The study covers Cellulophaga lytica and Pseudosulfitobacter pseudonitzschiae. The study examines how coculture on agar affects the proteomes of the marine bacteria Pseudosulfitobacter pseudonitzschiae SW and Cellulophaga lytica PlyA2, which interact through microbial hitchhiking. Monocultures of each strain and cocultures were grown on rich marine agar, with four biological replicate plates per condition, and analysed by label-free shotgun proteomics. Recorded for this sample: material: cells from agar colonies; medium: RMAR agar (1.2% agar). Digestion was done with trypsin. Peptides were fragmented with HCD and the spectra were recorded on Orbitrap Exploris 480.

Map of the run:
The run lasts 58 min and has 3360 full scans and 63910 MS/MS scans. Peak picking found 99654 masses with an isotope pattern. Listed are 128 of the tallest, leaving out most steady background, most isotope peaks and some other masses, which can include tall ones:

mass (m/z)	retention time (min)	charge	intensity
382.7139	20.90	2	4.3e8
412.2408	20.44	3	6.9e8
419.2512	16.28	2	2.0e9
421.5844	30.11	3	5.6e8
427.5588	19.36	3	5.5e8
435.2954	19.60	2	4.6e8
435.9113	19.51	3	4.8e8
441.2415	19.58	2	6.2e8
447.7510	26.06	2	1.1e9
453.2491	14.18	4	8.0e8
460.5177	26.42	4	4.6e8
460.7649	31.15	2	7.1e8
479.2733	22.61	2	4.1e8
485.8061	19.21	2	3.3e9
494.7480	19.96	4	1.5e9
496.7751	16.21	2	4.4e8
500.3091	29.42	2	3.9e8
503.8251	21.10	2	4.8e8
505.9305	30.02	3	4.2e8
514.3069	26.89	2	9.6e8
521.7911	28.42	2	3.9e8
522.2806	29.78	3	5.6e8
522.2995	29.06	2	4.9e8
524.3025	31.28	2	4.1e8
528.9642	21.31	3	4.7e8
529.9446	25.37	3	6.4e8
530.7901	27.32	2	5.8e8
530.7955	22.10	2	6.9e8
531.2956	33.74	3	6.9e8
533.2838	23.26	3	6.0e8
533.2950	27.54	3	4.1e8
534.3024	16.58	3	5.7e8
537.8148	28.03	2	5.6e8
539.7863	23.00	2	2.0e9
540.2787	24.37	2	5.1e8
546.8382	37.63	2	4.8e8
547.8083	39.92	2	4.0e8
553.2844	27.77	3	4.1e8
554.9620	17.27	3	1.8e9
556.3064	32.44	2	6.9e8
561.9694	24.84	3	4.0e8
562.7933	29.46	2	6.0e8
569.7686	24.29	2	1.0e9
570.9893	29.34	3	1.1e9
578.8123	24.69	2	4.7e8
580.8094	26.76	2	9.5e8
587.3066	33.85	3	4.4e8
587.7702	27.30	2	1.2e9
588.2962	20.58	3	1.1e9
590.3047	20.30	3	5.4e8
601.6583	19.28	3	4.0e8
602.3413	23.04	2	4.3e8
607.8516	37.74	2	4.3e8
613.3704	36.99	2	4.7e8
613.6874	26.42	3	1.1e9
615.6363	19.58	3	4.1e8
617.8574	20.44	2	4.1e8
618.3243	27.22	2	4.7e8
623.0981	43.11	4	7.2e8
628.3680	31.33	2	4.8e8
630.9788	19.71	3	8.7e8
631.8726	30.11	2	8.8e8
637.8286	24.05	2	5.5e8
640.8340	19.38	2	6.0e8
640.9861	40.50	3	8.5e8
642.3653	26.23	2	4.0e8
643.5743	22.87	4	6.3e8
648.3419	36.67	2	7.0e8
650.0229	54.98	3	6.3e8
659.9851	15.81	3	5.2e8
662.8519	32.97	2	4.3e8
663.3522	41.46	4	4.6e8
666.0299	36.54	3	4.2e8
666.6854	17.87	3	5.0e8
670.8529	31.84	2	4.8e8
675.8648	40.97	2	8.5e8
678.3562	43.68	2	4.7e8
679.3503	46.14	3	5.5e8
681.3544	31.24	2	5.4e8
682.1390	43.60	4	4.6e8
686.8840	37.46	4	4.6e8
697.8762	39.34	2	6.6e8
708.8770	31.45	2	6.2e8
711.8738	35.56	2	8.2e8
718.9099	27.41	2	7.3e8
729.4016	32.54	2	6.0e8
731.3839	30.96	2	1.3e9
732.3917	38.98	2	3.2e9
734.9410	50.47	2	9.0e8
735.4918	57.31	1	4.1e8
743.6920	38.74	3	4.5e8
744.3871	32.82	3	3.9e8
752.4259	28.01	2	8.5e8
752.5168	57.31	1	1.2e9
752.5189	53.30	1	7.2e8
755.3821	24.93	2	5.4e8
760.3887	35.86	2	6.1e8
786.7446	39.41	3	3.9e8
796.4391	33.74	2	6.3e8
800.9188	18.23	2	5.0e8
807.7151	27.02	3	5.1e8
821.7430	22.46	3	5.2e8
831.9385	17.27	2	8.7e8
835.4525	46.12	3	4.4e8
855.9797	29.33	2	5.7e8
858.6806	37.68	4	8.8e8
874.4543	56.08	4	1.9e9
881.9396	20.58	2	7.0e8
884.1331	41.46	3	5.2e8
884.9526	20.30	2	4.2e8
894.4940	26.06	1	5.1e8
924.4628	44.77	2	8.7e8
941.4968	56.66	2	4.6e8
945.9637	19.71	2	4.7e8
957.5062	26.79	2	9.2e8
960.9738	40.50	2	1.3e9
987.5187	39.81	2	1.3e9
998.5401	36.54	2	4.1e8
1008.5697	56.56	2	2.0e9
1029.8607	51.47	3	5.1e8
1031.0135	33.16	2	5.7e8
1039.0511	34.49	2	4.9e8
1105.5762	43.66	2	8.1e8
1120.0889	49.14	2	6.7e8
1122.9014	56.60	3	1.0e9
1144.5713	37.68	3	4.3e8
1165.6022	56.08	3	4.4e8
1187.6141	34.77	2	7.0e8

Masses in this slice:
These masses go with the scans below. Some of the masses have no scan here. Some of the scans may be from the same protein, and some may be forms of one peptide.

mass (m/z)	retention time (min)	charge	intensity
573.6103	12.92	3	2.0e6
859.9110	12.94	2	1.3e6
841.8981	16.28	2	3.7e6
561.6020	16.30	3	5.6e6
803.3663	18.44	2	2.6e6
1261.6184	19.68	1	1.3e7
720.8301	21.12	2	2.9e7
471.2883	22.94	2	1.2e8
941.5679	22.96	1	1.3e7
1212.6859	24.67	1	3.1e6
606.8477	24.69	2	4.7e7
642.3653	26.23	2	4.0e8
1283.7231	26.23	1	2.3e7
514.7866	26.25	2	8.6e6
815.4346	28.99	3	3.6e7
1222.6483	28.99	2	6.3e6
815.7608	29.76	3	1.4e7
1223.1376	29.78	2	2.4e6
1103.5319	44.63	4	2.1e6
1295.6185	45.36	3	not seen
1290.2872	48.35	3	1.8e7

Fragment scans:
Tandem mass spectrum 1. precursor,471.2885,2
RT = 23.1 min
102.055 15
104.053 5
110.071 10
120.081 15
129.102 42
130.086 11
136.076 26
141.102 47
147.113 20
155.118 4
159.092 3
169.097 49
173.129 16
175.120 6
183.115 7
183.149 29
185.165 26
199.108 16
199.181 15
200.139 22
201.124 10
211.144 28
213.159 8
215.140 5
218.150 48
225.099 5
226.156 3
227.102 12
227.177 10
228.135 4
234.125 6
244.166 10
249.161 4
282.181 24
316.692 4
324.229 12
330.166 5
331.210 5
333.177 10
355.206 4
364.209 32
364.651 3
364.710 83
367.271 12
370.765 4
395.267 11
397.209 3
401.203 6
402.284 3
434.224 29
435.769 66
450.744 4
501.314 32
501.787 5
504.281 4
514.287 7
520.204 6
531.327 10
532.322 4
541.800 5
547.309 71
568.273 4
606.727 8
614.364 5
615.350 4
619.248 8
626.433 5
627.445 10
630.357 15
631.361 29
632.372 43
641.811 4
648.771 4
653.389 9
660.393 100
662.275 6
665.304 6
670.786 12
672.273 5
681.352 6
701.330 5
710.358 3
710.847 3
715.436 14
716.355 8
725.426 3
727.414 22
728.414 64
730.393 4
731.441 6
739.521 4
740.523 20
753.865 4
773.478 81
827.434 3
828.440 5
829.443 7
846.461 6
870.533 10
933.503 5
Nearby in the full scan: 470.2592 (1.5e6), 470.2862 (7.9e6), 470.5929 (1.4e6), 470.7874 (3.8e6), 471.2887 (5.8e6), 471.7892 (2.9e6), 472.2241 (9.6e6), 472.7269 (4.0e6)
Likeliest peptide: APLIITDAK
Assignment confidence: 0.99
Peak annotations:
  129.102 y1-H2O
  130.086 y1-NH3
  141.102 a2
  147.113 y1
  169.097 b2
  200.139 y2-H2O
  201.124 y2-NH3
  218.150 y2
  282.181 b3
  324.229 internal-PLI
  330.166 internal-ITD
  333.177 y3
  367.271 a4
  395.267 b4
  401.203 internal-ITDA
  434.224 y4
  435.769 y8(2+)
  547.309 y5
  653.389 internal-PLIITD
  660.393 y6
  773.478 y7
  870.533 y8
Likely interfering peptide: LVPEGIVGR (2+), giving y1 175.120, b2 213.159, y3 331.210, y5 501.314, y6 630.357, y7 727.414

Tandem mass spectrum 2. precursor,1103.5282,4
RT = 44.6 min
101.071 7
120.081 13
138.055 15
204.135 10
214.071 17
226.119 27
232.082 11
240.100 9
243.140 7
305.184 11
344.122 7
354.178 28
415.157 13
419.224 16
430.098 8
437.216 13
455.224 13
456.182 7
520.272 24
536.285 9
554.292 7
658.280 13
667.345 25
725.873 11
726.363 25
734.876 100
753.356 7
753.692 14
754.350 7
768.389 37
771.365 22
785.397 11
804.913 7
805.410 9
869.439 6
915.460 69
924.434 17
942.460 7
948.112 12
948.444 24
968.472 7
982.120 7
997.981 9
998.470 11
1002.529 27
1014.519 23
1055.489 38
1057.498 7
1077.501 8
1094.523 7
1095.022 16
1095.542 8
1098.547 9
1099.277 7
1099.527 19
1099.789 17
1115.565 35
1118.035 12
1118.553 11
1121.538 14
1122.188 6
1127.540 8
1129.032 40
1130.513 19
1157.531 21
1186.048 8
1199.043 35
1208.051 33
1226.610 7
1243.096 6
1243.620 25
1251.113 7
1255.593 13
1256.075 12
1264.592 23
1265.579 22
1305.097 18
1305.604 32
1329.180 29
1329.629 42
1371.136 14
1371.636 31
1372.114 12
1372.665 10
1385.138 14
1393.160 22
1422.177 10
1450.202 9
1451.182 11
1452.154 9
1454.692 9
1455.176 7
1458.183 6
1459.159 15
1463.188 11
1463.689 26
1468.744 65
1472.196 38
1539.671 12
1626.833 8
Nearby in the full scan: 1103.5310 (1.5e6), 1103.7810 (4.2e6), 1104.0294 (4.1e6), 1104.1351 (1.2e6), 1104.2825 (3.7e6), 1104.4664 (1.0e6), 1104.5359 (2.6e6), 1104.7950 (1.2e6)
Likeliest peptide: DNNAKDLPVMTFDRTEFDFGTIEQGTPQQTVFTFTNTGK
Assignment confidence: 0.99
Peak annotations:
  101.071 immonium Q
  120.081 immonium F
  204.135 y2
  226.119 internal-PQ
  305.184 y3
  344.122 b3
  354.178 internal-PQQ
  415.157 b4
  419.224 y4
  455.224 internal-TPQQ
  520.272 y5
  554.292 internal-PQQTV
  658.280 b6
  667.345 y6
  725.873 y13-H2O(2+)
  726.363 y13-NH3(2+)
  734.876 y13(2+)
  753.356 b7-H2O
  754.350 b7-NH3
  768.389 y7
  771.365 b7
  785.397 y14(2+)
  804.913 y15-H2O(2+)
  805.410 y15-NH3(2+)
  869.439 y16-NH3(2+)
  915.460 y8
  924.434 b16(2+)
  942.460 y17(2+)
  948.112 b25(3+)
  948.444 b25(3+) M+1
  997.981 b17(2+)
  1014.519 y9
  1055.489 b18(2+)
  1098.547 b10
  1099.277 precursor-NH3(4+)
  1099.527 b29(3+)
  1115.565 y10
  1129.032 b19(2+)
  1157.531 b20(2+)
  1199.043 b21-H2O(2+)
  1208.051 b21(2+)
  1226.610 y11-NH3
  1243.620 y11
  1255.593 b22-H2O(2+)
  1256.075 b22-NH3(2+)
  1264.592 b22(2+)
  1329.629 b12-NH3
  1393.160 b24(2+)
  1463.188 b26-H2O(2+)
  1463.689 b26-NH3(2+)
  1468.744 y13
  1472.196 b26(2+)
  1626.833 y15

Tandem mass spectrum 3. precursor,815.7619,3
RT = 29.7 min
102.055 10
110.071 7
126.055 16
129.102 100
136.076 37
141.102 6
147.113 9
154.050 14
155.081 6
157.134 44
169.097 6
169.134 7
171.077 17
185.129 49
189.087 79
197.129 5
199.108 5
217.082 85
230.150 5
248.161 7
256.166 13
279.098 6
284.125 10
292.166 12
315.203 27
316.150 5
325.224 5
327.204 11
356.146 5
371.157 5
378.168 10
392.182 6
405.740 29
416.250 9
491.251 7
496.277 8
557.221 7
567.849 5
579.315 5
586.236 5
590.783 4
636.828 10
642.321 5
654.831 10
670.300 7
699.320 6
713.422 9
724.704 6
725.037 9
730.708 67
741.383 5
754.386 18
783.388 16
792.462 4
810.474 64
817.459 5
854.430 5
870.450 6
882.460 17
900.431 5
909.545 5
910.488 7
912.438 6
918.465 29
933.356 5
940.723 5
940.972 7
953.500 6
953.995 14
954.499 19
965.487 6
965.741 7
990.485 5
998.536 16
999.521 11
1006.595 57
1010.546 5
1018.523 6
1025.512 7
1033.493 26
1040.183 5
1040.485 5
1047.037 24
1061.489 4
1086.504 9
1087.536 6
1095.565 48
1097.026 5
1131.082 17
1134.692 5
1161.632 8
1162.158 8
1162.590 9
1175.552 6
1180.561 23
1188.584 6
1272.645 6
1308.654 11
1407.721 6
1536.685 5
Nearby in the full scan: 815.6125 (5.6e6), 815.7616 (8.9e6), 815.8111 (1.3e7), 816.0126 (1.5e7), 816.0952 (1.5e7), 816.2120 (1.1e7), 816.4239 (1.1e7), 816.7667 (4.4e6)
Likeliest peptide: AIAPGESGELLVKFN(deam)GSGQNQVTK
Assignment confidence: 0.98
Peak annotations:
  102.055 immonium E
  129.102 y1-H2O
  147.113 y1
  157.134 a2
  185.129 b2
  230.150 y2-H2O
  248.161 y2
  256.166 b3
  284.125 internal-PGE
  371.157 internal-PGES
  557.221 internal-PGESGE
  590.783 y11(2+)
  654.831 y12(2+)
  730.708 y21(3+)
  754.386 y22(3+)
  817.459 y15(2+)
  910.488 y17(2+)
  918.465 y9
  953.995 y18(2+)
  954.499 y18(2+) M+1
  1018.523 y19(2+)
  1033.493 y10
  1047.037 y20(2+)
  1095.565 y21(2+)
  1131.082 y22(2+)
  1180.561 y11
  1308.654 y12
  1407.721 y13

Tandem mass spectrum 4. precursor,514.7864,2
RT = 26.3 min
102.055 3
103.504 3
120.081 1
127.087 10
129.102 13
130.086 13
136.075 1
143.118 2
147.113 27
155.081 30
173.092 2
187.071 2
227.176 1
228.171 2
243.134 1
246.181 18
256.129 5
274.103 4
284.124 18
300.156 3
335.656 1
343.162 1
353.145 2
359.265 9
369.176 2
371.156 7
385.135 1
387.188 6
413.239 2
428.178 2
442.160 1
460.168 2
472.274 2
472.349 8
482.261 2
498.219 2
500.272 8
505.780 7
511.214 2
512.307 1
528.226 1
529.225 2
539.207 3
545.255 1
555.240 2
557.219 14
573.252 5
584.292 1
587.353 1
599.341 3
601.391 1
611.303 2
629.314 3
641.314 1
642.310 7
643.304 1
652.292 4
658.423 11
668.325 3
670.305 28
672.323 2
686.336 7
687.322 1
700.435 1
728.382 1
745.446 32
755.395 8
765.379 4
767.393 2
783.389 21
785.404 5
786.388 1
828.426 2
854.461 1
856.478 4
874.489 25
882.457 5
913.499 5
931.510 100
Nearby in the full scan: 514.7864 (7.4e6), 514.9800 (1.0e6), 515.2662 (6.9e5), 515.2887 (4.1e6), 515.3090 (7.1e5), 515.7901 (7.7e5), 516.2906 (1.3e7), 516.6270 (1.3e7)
Likeliest peptide: PGESGELLVK
Assignment confidence: 0.99
Peak annotations:
  102.055 immonium E
  127.087 a2
  129.102 y1-H2O
  130.086 y1-NH3
  147.113 y1
  155.081 b2
  187.071 internal-GE
  227.176 internal-LL
  228.171 y2-H2O
  243.134 internal-EL
  246.181 y2
  256.129 a3
  274.103 internal-GES
  284.124 b3
  300.156 internal-GEL
  343.162 a4
  353.145 b4-H2O
  359.265 y3
  371.156 b4
  387.188 internal-SGEL
  413.239 internal-GELL
  428.178 b5
  472.349 y4
  505.780 precursor-H2O(2+)
  529.225 a6
  539.207 b6-H2O
  557.219 b6
  601.391 y5
  642.310 a7
  652.292 b7-H2O
  670.305 b7
  745.446 y7
  755.395 a8
  765.379 b8-H2O
  783.389 b8
  854.461 a9
  856.478 y8-H2O
  874.489 y8
  882.457 b9
  913.499 y9-H2O
  931.510 y9

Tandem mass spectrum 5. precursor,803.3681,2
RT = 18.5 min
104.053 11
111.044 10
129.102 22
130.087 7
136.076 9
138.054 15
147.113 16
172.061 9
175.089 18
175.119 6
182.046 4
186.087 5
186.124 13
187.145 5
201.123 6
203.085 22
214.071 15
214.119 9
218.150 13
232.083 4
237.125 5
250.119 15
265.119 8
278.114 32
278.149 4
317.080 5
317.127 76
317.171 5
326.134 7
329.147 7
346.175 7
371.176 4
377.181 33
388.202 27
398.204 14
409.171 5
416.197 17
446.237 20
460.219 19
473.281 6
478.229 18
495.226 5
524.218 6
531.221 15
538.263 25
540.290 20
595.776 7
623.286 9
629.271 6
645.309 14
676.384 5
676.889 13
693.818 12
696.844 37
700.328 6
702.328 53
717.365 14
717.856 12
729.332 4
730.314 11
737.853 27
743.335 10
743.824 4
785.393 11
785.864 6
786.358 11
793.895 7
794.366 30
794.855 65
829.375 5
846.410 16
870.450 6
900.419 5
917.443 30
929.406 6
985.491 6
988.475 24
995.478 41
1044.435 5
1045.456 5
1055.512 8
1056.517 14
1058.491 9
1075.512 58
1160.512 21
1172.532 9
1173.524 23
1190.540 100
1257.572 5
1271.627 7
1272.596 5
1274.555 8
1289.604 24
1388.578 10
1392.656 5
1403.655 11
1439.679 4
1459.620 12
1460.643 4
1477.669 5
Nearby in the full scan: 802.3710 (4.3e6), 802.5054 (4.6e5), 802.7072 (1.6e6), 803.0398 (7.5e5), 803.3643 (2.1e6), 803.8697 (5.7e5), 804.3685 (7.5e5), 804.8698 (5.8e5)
Likeliest peptide: MANVDSAAERDNNAK
Assignment confidence: 0.99
Peak annotations:
  104.053 immonium M
  129.102 y1-H2O
  130.087 y1-NH3
  147.113 y1
  175.089 a2
  186.087 internal-AN
  186.124 internal-NV-CO
  201.123 y2-NH3
  203.085 b2
  214.119 internal-NV
  218.150 y2
  317.127 b3
  329.147 internal-NVD
  388.202 a4
  416.197 b4
  446.237 y4
  531.221 b5
  538.263 y10(2+)
  595.776 y11(2+)
  629.271 b12-NH3(2+)
  645.309 y12(2+)
  693.818 y13-NH3(2+)
  700.328 y6-NH3
  702.328 y13(2+)
  717.365 y6
  729.332 y14-NH3(2+)
  730.314 b14(2+)
  737.853 y14(2+)
  794.366 precursor-H2O(2+)
  794.855 precursor-NH3(2+)
  829.375 y7-NH3
  846.410 y7
  900.419 y8-NH3
  917.443 y8
  988.475 y9
  1045.456 b10
  1058.491 y10-NH3
  1075.512 y10
  1160.512 b11
  1172.532 y11-H2O
  1173.524 y11-NH3
  1190.540 y11
  1272.596 y12-NH3
  1274.555 b12
  1289.604 y12
  1388.578 b13
  1403.655 y13
  1459.620 b14

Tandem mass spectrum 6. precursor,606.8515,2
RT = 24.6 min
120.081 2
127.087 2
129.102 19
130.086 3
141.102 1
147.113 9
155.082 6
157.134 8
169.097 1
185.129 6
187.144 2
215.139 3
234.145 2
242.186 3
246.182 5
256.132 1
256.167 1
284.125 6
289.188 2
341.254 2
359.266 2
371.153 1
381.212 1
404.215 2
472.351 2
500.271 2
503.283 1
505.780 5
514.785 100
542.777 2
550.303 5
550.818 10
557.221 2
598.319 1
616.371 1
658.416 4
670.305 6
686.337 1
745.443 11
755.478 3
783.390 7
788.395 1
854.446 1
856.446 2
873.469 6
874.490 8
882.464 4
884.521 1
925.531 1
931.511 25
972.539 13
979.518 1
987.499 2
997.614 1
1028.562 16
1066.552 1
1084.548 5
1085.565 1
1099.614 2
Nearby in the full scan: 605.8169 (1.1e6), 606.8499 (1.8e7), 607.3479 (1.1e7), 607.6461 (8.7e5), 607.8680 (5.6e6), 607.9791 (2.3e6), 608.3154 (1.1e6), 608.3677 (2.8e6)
Compared with scan 4, the neutral mass is about 184.13 Da heavier. Shared peaks include that scan's y1, y2, y3, y4, y7, y8 and y9.
Likeliest peptide: IAPGESGELLVK
Assignment confidence: 0.90
Peak annotations:
  127.087 internal-PG-CO
  129.102 y1-H2O
  130.086 y1-NH3
  141.102 internal-AP-CO
  147.113 y1
  155.082 internal-PG
  157.134 a2
  169.097 internal-AP
  185.129 b2
  246.182 y2
  284.125 internal-PGE
  341.254 y3-H2O
  359.266 y3
  472.351 y4
  505.780 y10-H2O(2+)
  514.785 y10(2+)
  550.303 y11(2+)
  557.221 internal-PGESGE
  658.416 y6
  745.443 y7
  874.490 y8
  931.511 y9
  1028.562 y10

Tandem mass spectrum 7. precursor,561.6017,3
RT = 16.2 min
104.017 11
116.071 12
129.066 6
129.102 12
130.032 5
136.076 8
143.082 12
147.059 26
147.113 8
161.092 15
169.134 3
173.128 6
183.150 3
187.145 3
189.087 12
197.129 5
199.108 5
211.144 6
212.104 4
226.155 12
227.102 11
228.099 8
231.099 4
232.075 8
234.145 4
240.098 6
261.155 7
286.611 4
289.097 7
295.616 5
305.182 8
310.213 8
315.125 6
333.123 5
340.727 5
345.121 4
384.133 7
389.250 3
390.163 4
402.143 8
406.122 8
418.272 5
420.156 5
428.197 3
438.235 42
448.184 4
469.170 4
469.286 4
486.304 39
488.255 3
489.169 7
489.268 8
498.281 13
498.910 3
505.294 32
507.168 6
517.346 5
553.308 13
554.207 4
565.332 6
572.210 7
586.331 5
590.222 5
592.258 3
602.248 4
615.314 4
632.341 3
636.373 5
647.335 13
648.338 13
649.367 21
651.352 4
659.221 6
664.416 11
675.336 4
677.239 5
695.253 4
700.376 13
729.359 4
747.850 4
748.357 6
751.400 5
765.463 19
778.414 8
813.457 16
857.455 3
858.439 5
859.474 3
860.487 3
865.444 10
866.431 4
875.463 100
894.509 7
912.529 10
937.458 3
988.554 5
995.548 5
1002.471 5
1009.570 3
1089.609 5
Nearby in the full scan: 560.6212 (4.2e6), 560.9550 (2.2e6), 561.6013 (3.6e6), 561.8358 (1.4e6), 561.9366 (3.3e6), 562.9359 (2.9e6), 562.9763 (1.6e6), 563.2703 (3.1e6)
Likeliest peptide: STC[+71.0371]GC[+71.0371]TIPEYPKNK
Assignment confidence: 0.90
Peak annotations:
  129.102 y1-H2O
  136.076 immonium Y
  147.113 y1
  161.092 a2
  189.087 b2
  261.155 y2
  333.123 internal-TC[+71.0371]G
  345.121 b3-H2O
  389.250 y3
  402.143 b4-H2O
  406.122 internal-C[+71.0371]GC[+71.0371]
  420.156 b4
  438.235 y7(2+)
  486.304 y4
  498.910 y12(3+)
  507.168 internal-TC[+71.0371]GC[+71.0371]
  615.314 internal-PEYPK
  632.341 y5-NH3
  649.367 y5
  677.239 b6-H2O
  695.253 b6
  729.359 internal-PEYPKN
  747.850 y12(2+)
  748.357 y12(2+) M+1
  778.414 y6
  857.455 y7-H2O
  858.439 y7-NH3
  875.463 y7
  988.554 y8
  1089.609 y9

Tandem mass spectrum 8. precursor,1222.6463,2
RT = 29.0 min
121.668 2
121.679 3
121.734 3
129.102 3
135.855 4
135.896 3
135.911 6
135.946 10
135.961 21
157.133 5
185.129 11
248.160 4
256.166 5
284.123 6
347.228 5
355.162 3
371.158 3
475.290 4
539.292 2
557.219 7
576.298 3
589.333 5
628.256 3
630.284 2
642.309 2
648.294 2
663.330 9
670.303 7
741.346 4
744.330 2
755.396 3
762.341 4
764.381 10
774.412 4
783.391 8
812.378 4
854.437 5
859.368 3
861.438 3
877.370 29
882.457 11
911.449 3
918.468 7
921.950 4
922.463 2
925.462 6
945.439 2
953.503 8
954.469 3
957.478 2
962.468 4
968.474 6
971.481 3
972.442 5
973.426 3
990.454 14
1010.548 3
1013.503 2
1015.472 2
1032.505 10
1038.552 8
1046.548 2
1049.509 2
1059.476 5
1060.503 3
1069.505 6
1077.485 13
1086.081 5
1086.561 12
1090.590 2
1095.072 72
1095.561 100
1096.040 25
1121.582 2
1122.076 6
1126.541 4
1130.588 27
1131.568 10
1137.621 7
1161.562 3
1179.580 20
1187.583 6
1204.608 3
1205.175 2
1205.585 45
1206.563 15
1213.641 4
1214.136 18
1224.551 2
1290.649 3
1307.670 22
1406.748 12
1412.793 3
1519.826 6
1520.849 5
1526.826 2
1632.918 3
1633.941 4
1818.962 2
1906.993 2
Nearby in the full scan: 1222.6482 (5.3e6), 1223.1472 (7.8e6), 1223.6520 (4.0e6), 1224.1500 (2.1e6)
Relative to scan 3, the neutral mass is about 0.99 Da lighter. The peaks in common include that scan's b2, b3, y2 and y9. Shifted by that mass, divided by the ion's charge: scan 3's y10 to 1032.505, y11 to 1179.580, y12 to 1307.670, y13 to 1406.748, y18(2+) to 953.503.
Likeliest peptide: AIAPGESGELLVKFNGSGQNQVTK
Assignment confidence: 0.99
Peak annotations:
  129.102 y1-H2O
  157.133 a2
  185.129 b2
  248.160 y2
  256.166 b3
  284.123 internal-PGE
  347.228 y3
  355.162 internal-APGE
  371.158 internal-PGES
  475.290 y4
  539.292 b6
  557.219 internal-PGESGE
  589.333 y5
  755.396 b15-NH3(2+)
  774.412 y7
  812.378 b9
  861.438 y8
  918.468 y9
  925.462 b10
  953.503 y18(2+)
  1015.472 y10-NH3
  1032.505 y10
  1038.552 b11
  1046.548 y20(2+)
  1086.561 y21-NH3(2+)
  1095.072 y21(2+)
  1121.582 y22-H2O(2+)
  1122.076 y22-NH3(2+)
  1130.588 y22(2+)
  1137.621 b12
  1161.562 y11-H2O
  1179.580 y11
  1213.641 precursor-H2O(2+)
  1214.136 precursor-NH3(2+)
  1290.649 y12-NH3
  1307.670 y12
  1406.748 y13
  1412.793 b14
  1519.826 y14
  1526.826 b15
  1632.918 y15
  1818.962 y17

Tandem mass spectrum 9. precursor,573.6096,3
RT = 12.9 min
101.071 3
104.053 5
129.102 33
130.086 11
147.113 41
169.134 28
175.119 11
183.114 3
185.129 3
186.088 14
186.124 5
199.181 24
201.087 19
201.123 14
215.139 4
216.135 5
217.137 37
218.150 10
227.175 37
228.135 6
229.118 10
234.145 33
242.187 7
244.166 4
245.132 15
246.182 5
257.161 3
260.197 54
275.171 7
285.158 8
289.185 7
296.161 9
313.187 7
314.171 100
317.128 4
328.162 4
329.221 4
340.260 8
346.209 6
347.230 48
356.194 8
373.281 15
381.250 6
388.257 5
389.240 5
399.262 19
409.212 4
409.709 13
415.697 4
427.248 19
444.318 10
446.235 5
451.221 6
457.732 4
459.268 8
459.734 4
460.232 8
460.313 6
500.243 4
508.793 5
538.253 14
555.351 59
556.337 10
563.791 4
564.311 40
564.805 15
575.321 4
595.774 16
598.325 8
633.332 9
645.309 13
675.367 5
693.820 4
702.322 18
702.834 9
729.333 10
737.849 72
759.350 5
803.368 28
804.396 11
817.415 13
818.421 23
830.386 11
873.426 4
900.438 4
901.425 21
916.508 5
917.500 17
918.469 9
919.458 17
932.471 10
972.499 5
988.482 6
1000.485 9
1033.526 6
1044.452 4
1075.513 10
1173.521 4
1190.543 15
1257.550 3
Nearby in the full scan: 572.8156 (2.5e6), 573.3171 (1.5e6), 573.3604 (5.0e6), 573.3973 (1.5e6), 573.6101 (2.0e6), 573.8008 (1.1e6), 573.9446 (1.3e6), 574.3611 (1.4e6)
Relative to scan 5, this peptide measures about 113.09 Da heavier. Shared peaks include scan 5's y2, y4, y9, y10, y11, y11(2+), y12(2+) and y14(2+).
Likeliest peptide: IMANVDSAAERDNNAK
Assignment confidence: 0.99
Peak annotations:
  104.053 immonium M
  129.102 y1-H2O
  130.086 y1-NH3
  147.113 y1
  201.123 y2-NH3
  217.137 a2
  218.150 y2
  245.132 b2
  285.158 internal-ANV
  317.128 internal-MAN
  446.235 y4
  595.774 y11(2+)
  645.309 y12(2+)
  693.820 y13-NH3(2+)
  729.333 y14-NH3(2+)
  737.849 y14(2+)
  803.368 y15(2+)
  988.482 y9
  1075.513 y10
  1173.521 y11-NH3
  1190.543 y11

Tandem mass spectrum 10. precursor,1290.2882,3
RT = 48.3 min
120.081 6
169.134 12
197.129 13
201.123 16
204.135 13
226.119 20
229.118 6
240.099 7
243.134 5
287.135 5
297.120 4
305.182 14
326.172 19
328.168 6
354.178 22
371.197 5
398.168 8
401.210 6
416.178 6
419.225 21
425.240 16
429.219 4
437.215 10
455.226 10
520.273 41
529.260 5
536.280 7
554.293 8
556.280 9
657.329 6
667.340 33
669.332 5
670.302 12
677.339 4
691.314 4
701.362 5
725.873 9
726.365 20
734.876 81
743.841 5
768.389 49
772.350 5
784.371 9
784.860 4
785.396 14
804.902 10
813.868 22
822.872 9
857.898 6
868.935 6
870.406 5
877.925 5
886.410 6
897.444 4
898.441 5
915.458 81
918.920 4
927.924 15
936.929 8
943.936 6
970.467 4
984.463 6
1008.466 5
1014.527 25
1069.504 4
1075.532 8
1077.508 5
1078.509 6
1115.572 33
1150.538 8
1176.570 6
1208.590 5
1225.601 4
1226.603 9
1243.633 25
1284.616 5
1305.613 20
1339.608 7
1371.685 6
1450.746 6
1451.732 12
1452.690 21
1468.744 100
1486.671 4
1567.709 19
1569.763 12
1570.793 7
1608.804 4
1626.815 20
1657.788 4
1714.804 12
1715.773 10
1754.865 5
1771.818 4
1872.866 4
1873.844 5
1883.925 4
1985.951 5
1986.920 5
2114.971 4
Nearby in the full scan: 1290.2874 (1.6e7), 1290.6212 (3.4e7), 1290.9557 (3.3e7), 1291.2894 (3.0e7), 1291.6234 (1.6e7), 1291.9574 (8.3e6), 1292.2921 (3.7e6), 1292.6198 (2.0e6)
Compared with scan 2, the neutral mass is about 542.24 Da lighter. Recurring here: that scan's y8, y9, y10, y11, y13, y13(2+), y14(2+) and y15. Moved by the same mass, divided by the ion's charge: scan 2's b7 to 229.118 (b2 here), b19(2+) to 857.898 (b14(2+) here), b20(2+) to 886.410 (b15(2+) here), b21(2+) to 936.929 (b16(2+) here).
Likeliest peptide: DLPVMTFDRTEFDFGTIEQGTPQQTVFTFTNTGK
Assignment confidence: 0.99
Peak annotations:
  120.081 immonium F
  169.134 internal-PV-CO
  197.129 internal-PV
  201.123 a2
  204.135 y2
  226.119 internal-PQ
  229.118 b2
  243.134 internal-IE
  287.135 internal-QGT
  305.182 y3
  326.172 b3
  328.168 internal-PVM
  354.178 internal-PQQ
  401.210 y4-H2O
  416.178 internal-EQGT
  419.225 y4
  425.240 b4
  429.219 internal-PVMT
  455.226 internal-TPQQ
  520.273 y5
  529.260 b9-H2O(2+)
  554.293 internal-PQQTV
  556.280 b5
  657.329 b6
  667.340 y6
  677.339 y12-H2O(2+)
  691.314 internal-PVMTFD
  701.362 internal-PQQTVF
  725.873 y13-H2O(2+)
  726.365 y13-NH3(2+)
  734.876 y13(2+)
  768.389 y7
  785.396 y14(2+)
  804.902 y15-H2O(2+)
  857.898 b14(2+)
  868.935 y16-H2O(2+)
  886.410 b15(2+)
  897.444 y8-H2O
  898.441 y8-NH3
  915.458 y8
  927.924 b16-H2O(2+)
  936.929 b16(2+)
  984.463 b17-H2O(2+)
  1014.527 y9
  1075.532 b9
  1115.572 y10
  1150.538 b20(2+)
  1176.570 b10
  1226.603 y11-NH3
  1243.633 y11
  1284.616 precursor-NH3(3+)
  1305.613 b11
  1371.685 y12
  1450.746 y13-H2O
  1451.732 y13-NH3
  1452.690 b12
  1468.744 y13
  1567.709 b13
  1608.804 y15-H2O
  1626.815 y15
  1754.865 y16
  1771.818 b15
  1872.866 b16
  1883.925 y17
  1985.951 b17
  2114.971 b18

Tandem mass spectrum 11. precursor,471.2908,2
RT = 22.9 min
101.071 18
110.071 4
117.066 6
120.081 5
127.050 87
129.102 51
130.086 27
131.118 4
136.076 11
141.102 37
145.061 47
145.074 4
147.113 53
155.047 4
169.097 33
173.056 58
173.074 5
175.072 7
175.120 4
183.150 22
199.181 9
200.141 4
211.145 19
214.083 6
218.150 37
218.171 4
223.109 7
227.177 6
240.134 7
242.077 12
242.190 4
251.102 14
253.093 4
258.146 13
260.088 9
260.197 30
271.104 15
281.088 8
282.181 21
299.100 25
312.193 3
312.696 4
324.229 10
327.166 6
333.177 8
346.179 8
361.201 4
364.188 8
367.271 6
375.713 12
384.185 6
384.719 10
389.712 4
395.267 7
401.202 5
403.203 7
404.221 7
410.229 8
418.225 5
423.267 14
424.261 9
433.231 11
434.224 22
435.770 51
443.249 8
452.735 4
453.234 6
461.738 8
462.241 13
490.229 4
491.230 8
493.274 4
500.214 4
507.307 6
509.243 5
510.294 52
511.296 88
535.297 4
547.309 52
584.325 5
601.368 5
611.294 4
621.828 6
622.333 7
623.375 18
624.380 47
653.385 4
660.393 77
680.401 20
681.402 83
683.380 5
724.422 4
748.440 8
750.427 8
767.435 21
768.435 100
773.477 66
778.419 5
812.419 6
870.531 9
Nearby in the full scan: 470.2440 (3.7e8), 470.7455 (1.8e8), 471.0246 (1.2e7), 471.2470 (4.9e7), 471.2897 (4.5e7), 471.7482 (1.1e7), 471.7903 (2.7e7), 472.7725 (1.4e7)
The same precursor as scan 1 and at about the same time. Recurring here: that scan's y2, y3, y4, y5, y6, y7, y8 and y8(2+).
Likeliest peptide: APLIITDAK
Assignment confidence: 0.90
Peak annotations:
  129.102 y1-H2O
  130.086 y1-NH3
  141.102 a2
  147.113 y1
  169.097 b2
  200.141 y2-H2O
  218.150 y2
  282.181 b3
  324.229 internal-PLI
  333.177 y3
  367.271 a4
  395.267 b4
  401.202 internal-ITDA
  434.224 y4
  435.770 y8(2+)
  443.249 internal-IITD
  547.309 y5
  653.385 internal-PLIITD
  660.393 y6
  724.422 b7
  773.477 y7
  870.531 y8

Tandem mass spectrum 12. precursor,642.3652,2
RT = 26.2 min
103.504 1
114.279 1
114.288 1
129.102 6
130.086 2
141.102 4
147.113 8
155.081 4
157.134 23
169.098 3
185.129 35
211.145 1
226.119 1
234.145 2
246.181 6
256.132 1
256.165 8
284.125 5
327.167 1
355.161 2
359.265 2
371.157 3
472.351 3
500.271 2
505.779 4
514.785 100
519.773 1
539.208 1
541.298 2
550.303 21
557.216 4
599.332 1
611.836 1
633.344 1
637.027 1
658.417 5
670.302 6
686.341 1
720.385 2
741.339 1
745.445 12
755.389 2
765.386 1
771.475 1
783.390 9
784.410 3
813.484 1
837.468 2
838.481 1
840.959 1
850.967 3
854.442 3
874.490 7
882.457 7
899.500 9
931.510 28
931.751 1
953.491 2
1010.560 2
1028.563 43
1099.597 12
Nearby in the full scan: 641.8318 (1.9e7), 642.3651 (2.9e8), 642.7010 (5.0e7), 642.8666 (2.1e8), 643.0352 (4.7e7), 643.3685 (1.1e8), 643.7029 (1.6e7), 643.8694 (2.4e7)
Compared with scan 6, this peptide measures about 71.03 Da heavier. The peaks in common include scan 6's y4, y6, y7, y8, y9, y10, y10(2+) and y11(2+).
Likeliest peptide: AIAPGESGELLVK
Assignment confidence: 0.99
Peak annotations:
  129.102 y1-H2O
  130.086 y1-NH3
  141.102 internal-AP-CO
  147.113 y1
  155.081 internal-PG
  157.134 a2
  169.098 internal-AP
  185.129 b2
  226.119 internal-APG
  246.181 y2
  256.165 b3
  284.125 internal-PGE
  355.161 internal-APGE
  359.265 y3
  371.157 internal-PGES
  472.351 y4
  505.779 y10-H2O(2+)
  514.785 y10(2+)
  541.298 y11-H2O(2+)
  550.303 y11(2+)
  658.417 y6
  745.445 y7
  874.490 y8
  931.510 y9
  1010.560 y10-H2O
  1028.563 y10
  1099.597 y11

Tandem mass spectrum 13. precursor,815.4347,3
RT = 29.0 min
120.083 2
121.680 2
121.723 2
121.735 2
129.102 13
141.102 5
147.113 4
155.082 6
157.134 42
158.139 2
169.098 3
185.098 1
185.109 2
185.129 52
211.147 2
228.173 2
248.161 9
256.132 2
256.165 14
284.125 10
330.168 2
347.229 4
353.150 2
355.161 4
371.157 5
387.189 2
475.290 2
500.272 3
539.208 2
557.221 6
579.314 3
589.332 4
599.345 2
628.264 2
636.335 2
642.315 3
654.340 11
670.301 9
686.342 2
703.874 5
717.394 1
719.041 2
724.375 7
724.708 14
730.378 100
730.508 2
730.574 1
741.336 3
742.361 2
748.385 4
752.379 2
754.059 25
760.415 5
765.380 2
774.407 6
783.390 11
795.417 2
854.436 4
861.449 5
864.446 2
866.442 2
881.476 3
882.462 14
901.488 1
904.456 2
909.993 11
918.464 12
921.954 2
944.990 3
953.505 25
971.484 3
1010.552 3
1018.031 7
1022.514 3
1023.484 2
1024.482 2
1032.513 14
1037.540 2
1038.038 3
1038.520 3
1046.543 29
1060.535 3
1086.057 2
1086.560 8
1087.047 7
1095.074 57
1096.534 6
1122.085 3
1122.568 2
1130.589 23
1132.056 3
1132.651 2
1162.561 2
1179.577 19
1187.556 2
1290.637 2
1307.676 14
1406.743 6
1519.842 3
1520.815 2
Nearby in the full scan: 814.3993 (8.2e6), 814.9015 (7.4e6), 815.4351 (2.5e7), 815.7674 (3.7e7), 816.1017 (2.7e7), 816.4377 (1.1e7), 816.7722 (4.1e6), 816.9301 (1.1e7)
The same neutral mass as scan 8, at another charge and at about the same time. The peaks in common include that scan's y11, y12, y13, y14, y18(2+), y20(2+), y21(2+) and y22(2+).
Likeliest peptide: AIAPGESGELLVKFNGSGQNQVTK
Assignment confidence: 0.99
Peak annotations:
  120.083 immonium F
  129.102 y1-H2O
  141.102 internal-AP-CO
  147.113 y1
  155.082 internal-PG
  157.134 a2
  158.139 a2 M+1
  169.098 internal-AP
  185.129 b2
  228.173 a3
  248.161 y2
  256.165 b3
  284.125 internal-PGE
  347.229 y3
  355.161 internal-APGE
  371.157 internal-PGES
  387.189 internal-SGEL
  475.290 y4
  557.221 internal-PGESGE
  589.332 y5
  654.340 y12(2+)
  703.874 y13(2+)
  717.394 y6
  730.378 y21(3+)
  754.059 y22(3+)
  760.415 y14(2+)
  774.407 y7
  861.449 y8
  864.446 b18(2+)
  881.476 y16(2+)
  901.488 y17-NH3(2+)
  909.993 y17(2+)
  918.464 y9
  944.990 y18-NH3(2+)
  953.505 y18(2+)
  1018.031 y19(2+)
  1032.513 y10
  1037.540 y20-H2O(2+)
  1038.038 y20-NH3(2+)
  1046.543 y20(2+)
  1086.057 y21-H2O(2+)
  1086.560 y21-NH3(2+)
  1095.074 y21(2+)
  1122.085 y22-NH3(2+)
  1130.589 y22(2+)
  1162.561 y11-NH3
  1179.577 y11
  1290.637 y12-NH3
  1307.676 y12
  1406.743 y13
  1519.842 y14

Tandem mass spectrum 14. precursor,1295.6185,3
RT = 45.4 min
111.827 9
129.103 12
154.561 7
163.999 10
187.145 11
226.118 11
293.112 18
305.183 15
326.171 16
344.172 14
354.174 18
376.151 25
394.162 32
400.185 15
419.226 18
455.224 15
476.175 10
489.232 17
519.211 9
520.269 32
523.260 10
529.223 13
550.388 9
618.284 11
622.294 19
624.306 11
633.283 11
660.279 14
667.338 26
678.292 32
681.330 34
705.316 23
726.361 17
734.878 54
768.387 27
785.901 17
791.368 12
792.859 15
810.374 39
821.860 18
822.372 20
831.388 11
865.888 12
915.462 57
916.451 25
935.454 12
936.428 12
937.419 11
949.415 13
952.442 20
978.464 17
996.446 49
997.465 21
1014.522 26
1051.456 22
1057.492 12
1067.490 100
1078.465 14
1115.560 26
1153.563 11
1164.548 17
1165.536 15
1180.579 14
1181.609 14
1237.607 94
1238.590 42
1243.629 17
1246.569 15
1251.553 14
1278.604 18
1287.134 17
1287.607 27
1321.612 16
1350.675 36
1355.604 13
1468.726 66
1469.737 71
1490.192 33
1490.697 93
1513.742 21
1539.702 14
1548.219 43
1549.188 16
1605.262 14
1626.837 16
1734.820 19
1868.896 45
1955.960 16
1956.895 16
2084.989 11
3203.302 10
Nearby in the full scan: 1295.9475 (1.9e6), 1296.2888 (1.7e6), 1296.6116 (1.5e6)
Compared with scan 10, the neutral mass is about 15.99 Da heavier. Recurring here: scan 10's y7, y8, y9, y10, y11, y13, y13(2+) and y15. Moved by the same mass, divided by the ion's charge: that scan's b11 to 1321.612, b14(2+) to 865.888.
Likeliest peptide: DLPVM(ox)TFDRTEFDFGTIEQGTPQQTVFTFTNTGK
Assignment confidence: 0.90
Peak annotations:
  129.103 y1-H2O
  305.183 y3
  326.171 b3
  354.174 internal-PQQ
  419.226 y4
  455.224 internal-TPQQ
  520.269 y5
  667.338 y6
  726.361 y13-NH3(2+)
  734.878 y13(2+)
  768.387 y7
  865.888 b14(2+)
  915.462 y8
  936.428 b16-NH3(2+)
  1014.522 y9
  1057.492 b18-NH3(2+)
  1115.560 y10
  1243.629 y11
  1321.612 b11
  1468.726 y13
  1469.737 y13 M+1
  1626.837 y15

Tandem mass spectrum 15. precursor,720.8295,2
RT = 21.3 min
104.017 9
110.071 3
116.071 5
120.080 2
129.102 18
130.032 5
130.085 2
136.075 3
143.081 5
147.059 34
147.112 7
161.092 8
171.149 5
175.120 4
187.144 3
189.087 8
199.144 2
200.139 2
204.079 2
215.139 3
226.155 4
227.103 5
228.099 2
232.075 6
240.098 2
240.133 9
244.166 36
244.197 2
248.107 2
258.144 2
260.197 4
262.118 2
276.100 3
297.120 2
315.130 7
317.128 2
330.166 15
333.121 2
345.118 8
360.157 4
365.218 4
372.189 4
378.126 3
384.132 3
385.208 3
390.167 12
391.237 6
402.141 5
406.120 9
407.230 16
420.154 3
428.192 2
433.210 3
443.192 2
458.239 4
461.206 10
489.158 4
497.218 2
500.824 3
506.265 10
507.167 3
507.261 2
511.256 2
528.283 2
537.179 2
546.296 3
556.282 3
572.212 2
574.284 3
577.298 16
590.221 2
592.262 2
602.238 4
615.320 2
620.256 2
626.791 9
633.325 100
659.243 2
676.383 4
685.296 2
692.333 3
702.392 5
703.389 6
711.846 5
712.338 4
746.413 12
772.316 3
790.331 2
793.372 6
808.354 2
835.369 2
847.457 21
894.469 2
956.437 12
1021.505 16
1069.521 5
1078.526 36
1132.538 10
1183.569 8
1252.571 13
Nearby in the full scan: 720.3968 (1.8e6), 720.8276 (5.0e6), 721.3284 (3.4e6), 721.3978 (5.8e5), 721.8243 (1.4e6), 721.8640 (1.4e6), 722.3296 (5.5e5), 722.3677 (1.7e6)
Compared with scan 7, the neutral mass is about 242.14 Da lighter. Shared peaks include scan 7's b2, b4 and y1. Shifted by that mass: scan 7's y4 to 244.166 (y2 here), y5 to 407.230 (y3 here), y7 to 633.325 (y5 here), y8 to 746.413 (y6 here), y9 to 847.457 (y7 here).
Likeliest peptide: STC[+71.0371]GC[+71.0371]TIPEYPK
Assignment confidence: 0.90
Peak annotations:
  129.102 y1-H2O
  130.085 y1-NH3
  136.075 immonium Y
  147.112 y1
  161.092 a2
  187.144 internal-TI-CO
  189.087 b2
  204.079 internal-C[+71.0371]G-CO
  215.139 internal-TI
  226.155 y2-H2O
  227.103 internal-PE
  232.075 internal-C[+71.0371]G
  244.166 y2
  248.107 internal-TC[+71.0371]-CO
  276.100 internal-TC[+71.0371]
  333.121 internal-TC[+71.0371]G
  390.167 internal-PEY
  402.141 b4-H2O
  406.120 internal-C[+71.0371]GC[+71.0371]
  407.230 y3
  420.154 b4
  507.167 internal-TC[+71.0371]GC[+71.0371]
  511.256 y8(2+)
  615.320 y5-H2O
  626.791 y10(2+)
  633.325 y5
  746.413 y6
  790.331 b7-H2O
  847.457 y7
  1021.505 y8
  1078.526 y9
  1252.571 y10

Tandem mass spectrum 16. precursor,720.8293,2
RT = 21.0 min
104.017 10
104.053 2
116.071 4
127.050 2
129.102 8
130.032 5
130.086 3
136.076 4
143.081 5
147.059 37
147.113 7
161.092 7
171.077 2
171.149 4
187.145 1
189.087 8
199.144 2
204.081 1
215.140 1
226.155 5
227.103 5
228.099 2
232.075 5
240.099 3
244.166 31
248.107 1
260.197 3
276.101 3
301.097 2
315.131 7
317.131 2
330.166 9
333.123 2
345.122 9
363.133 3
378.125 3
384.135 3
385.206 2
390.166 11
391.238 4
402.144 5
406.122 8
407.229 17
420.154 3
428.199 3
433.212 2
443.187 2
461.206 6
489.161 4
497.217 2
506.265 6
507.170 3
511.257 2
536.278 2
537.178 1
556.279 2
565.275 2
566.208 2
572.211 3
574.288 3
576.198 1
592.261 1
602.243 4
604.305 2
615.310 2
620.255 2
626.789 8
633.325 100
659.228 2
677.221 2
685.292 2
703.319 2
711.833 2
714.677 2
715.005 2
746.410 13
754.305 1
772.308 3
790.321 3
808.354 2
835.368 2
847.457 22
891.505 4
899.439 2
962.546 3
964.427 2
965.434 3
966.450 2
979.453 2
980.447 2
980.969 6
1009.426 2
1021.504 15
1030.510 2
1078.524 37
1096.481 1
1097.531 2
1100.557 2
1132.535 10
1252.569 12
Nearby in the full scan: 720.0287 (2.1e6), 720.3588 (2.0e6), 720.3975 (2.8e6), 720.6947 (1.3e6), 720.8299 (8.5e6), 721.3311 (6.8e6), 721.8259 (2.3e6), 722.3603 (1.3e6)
Same precursor as scan 15 and at about the same time. Shared peaks include scan 15's y5, y6, y7, y8, y8(2+), y9, y10 and y10(2+).
Likeliest peptide: STC[+71.0371]GC[+71.0371]TIPEYPK
Assignment confidence: 0.90
Peak annotations:
  129.102 y1-H2O
  130.086 y1-NH3
  136.076 immonium Y
  147.113 y1
  161.092 a2
  171.077 b2-H2O
  187.145 internal-TI-CO
  189.087 b2
  204.081 internal-C[+71.0371]G-CO
  215.140 internal-TI
  226.155 y2-H2O
  227.103 internal-PE
  232.075 internal-C[+71.0371]G
  244.166 y2
  248.107 internal-TC[+71.0371]-CO
  276.101 internal-TC[+71.0371]
  333.123 internal-TC[+71.0371]G
  345.122 b3-H2O
  363.133 b3
  390.166 internal-PEY
  402.144 b4-H2O
  406.122 internal-C[+71.0371]GC[+71.0371]
  407.229 y3
  420.154 b4
  507.170 internal-TC[+71.0371]GC[+71.0371]
  511.257 y8(2+)
  615.310 y5-H2O
  626.789 y10(2+)
  633.325 y5
  746.410 y6
  790.321 b7-H2O
  847.457 y7
  1021.504 y8
  1078.524 y9
  1252.569 y10

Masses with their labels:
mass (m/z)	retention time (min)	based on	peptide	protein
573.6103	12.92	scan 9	IMANVDSAAERDNNAK	DUF1573 domain-containing protein (F0RG03)
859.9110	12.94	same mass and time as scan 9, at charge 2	IMANVDSAAERDNNAK	DUF1573 domain-containing protein (F0RG03)
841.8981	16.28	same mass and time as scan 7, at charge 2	STC[+71.0371]GC[+71.0371]TIPEYPKNK	DUF1573 domain-containing protein (F0RG03)
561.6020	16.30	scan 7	STC[+71.0371]GC[+71.0371]TIPEYPKNK	DUF1573 domain-containing protein (F0RG03)
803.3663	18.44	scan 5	MANVDSAAERDNNAK	DUF1573 domain-containing protein (F0RG03)
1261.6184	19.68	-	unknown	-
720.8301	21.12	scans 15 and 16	STC[+71.0371]GC[+71.0371]TIPEYPK	DUF1573 domain-containing protein (F0RG03)
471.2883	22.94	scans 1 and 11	APLIITDAK	DUF1573 domain-containing protein (F0RG03)
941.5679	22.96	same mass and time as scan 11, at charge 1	APLIITDAK	DUF1573 domain-containing protein (F0RG03)
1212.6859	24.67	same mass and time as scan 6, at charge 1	IAPGESGELLVK	DUF1573 domain-containing protein (F0RG03)
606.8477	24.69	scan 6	IAPGESGELLVK	DUF1573 domain-containing protein (F0RG03)
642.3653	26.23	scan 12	AIAPGESGELLVK	DUF1573 domain-containing protein (F0RG03)
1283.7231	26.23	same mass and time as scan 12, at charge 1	AIAPGESGELLVK	DUF1573 domain-containing protein (F0RG03)
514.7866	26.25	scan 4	PGESGELLVK	DUF1573 domain-containing protein (F0RG03)
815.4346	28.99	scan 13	AIAPGESGELLVKFNGSGQNQVTK	DUF1573 domain-containing protein (F0RG03)
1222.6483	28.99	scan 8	AIAPGESGELLVKFNGSGQNQVTK	DUF1573 domain-containing protein (F0RG03)
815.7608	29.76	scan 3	AIAPGESGELLVKFN(deam)GSGQNQVTK	DUF1573 domain-containing protein (F0RG03)
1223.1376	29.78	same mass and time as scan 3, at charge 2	AIAPGESGELLVKFN(deam)GSGQNQVTK	DUF1573 domain-containing protein (F0RG03)
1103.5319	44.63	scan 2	DNNAKDLPVMTFDRTEFDFGTIEQGTPQQTVFTFTNTGK	DUF1573 domain-containing protein (F0RG03)
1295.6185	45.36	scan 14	DLPVM(ox)TFDRTEFDFGTIEQGTPQQTVFTFTNTGK	DUF1573 domain-containing protein (F0RG03)
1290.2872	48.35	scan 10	DLPVMTFDRTEFDFGTIEQGTPQQTVFTFTNTGK	DUF1573 domain-containing protein (F0RG03)

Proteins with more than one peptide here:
- Scans 1, 2, 3, 4, 5, 6, 7, 8, 9, 10, 11, 12, 13, 14, 15 and 16: 11 peptides of DUF1573 domain-containing protein (Celly_0128, F0RG03). These scans cover residues 29-125 of its 159 residues.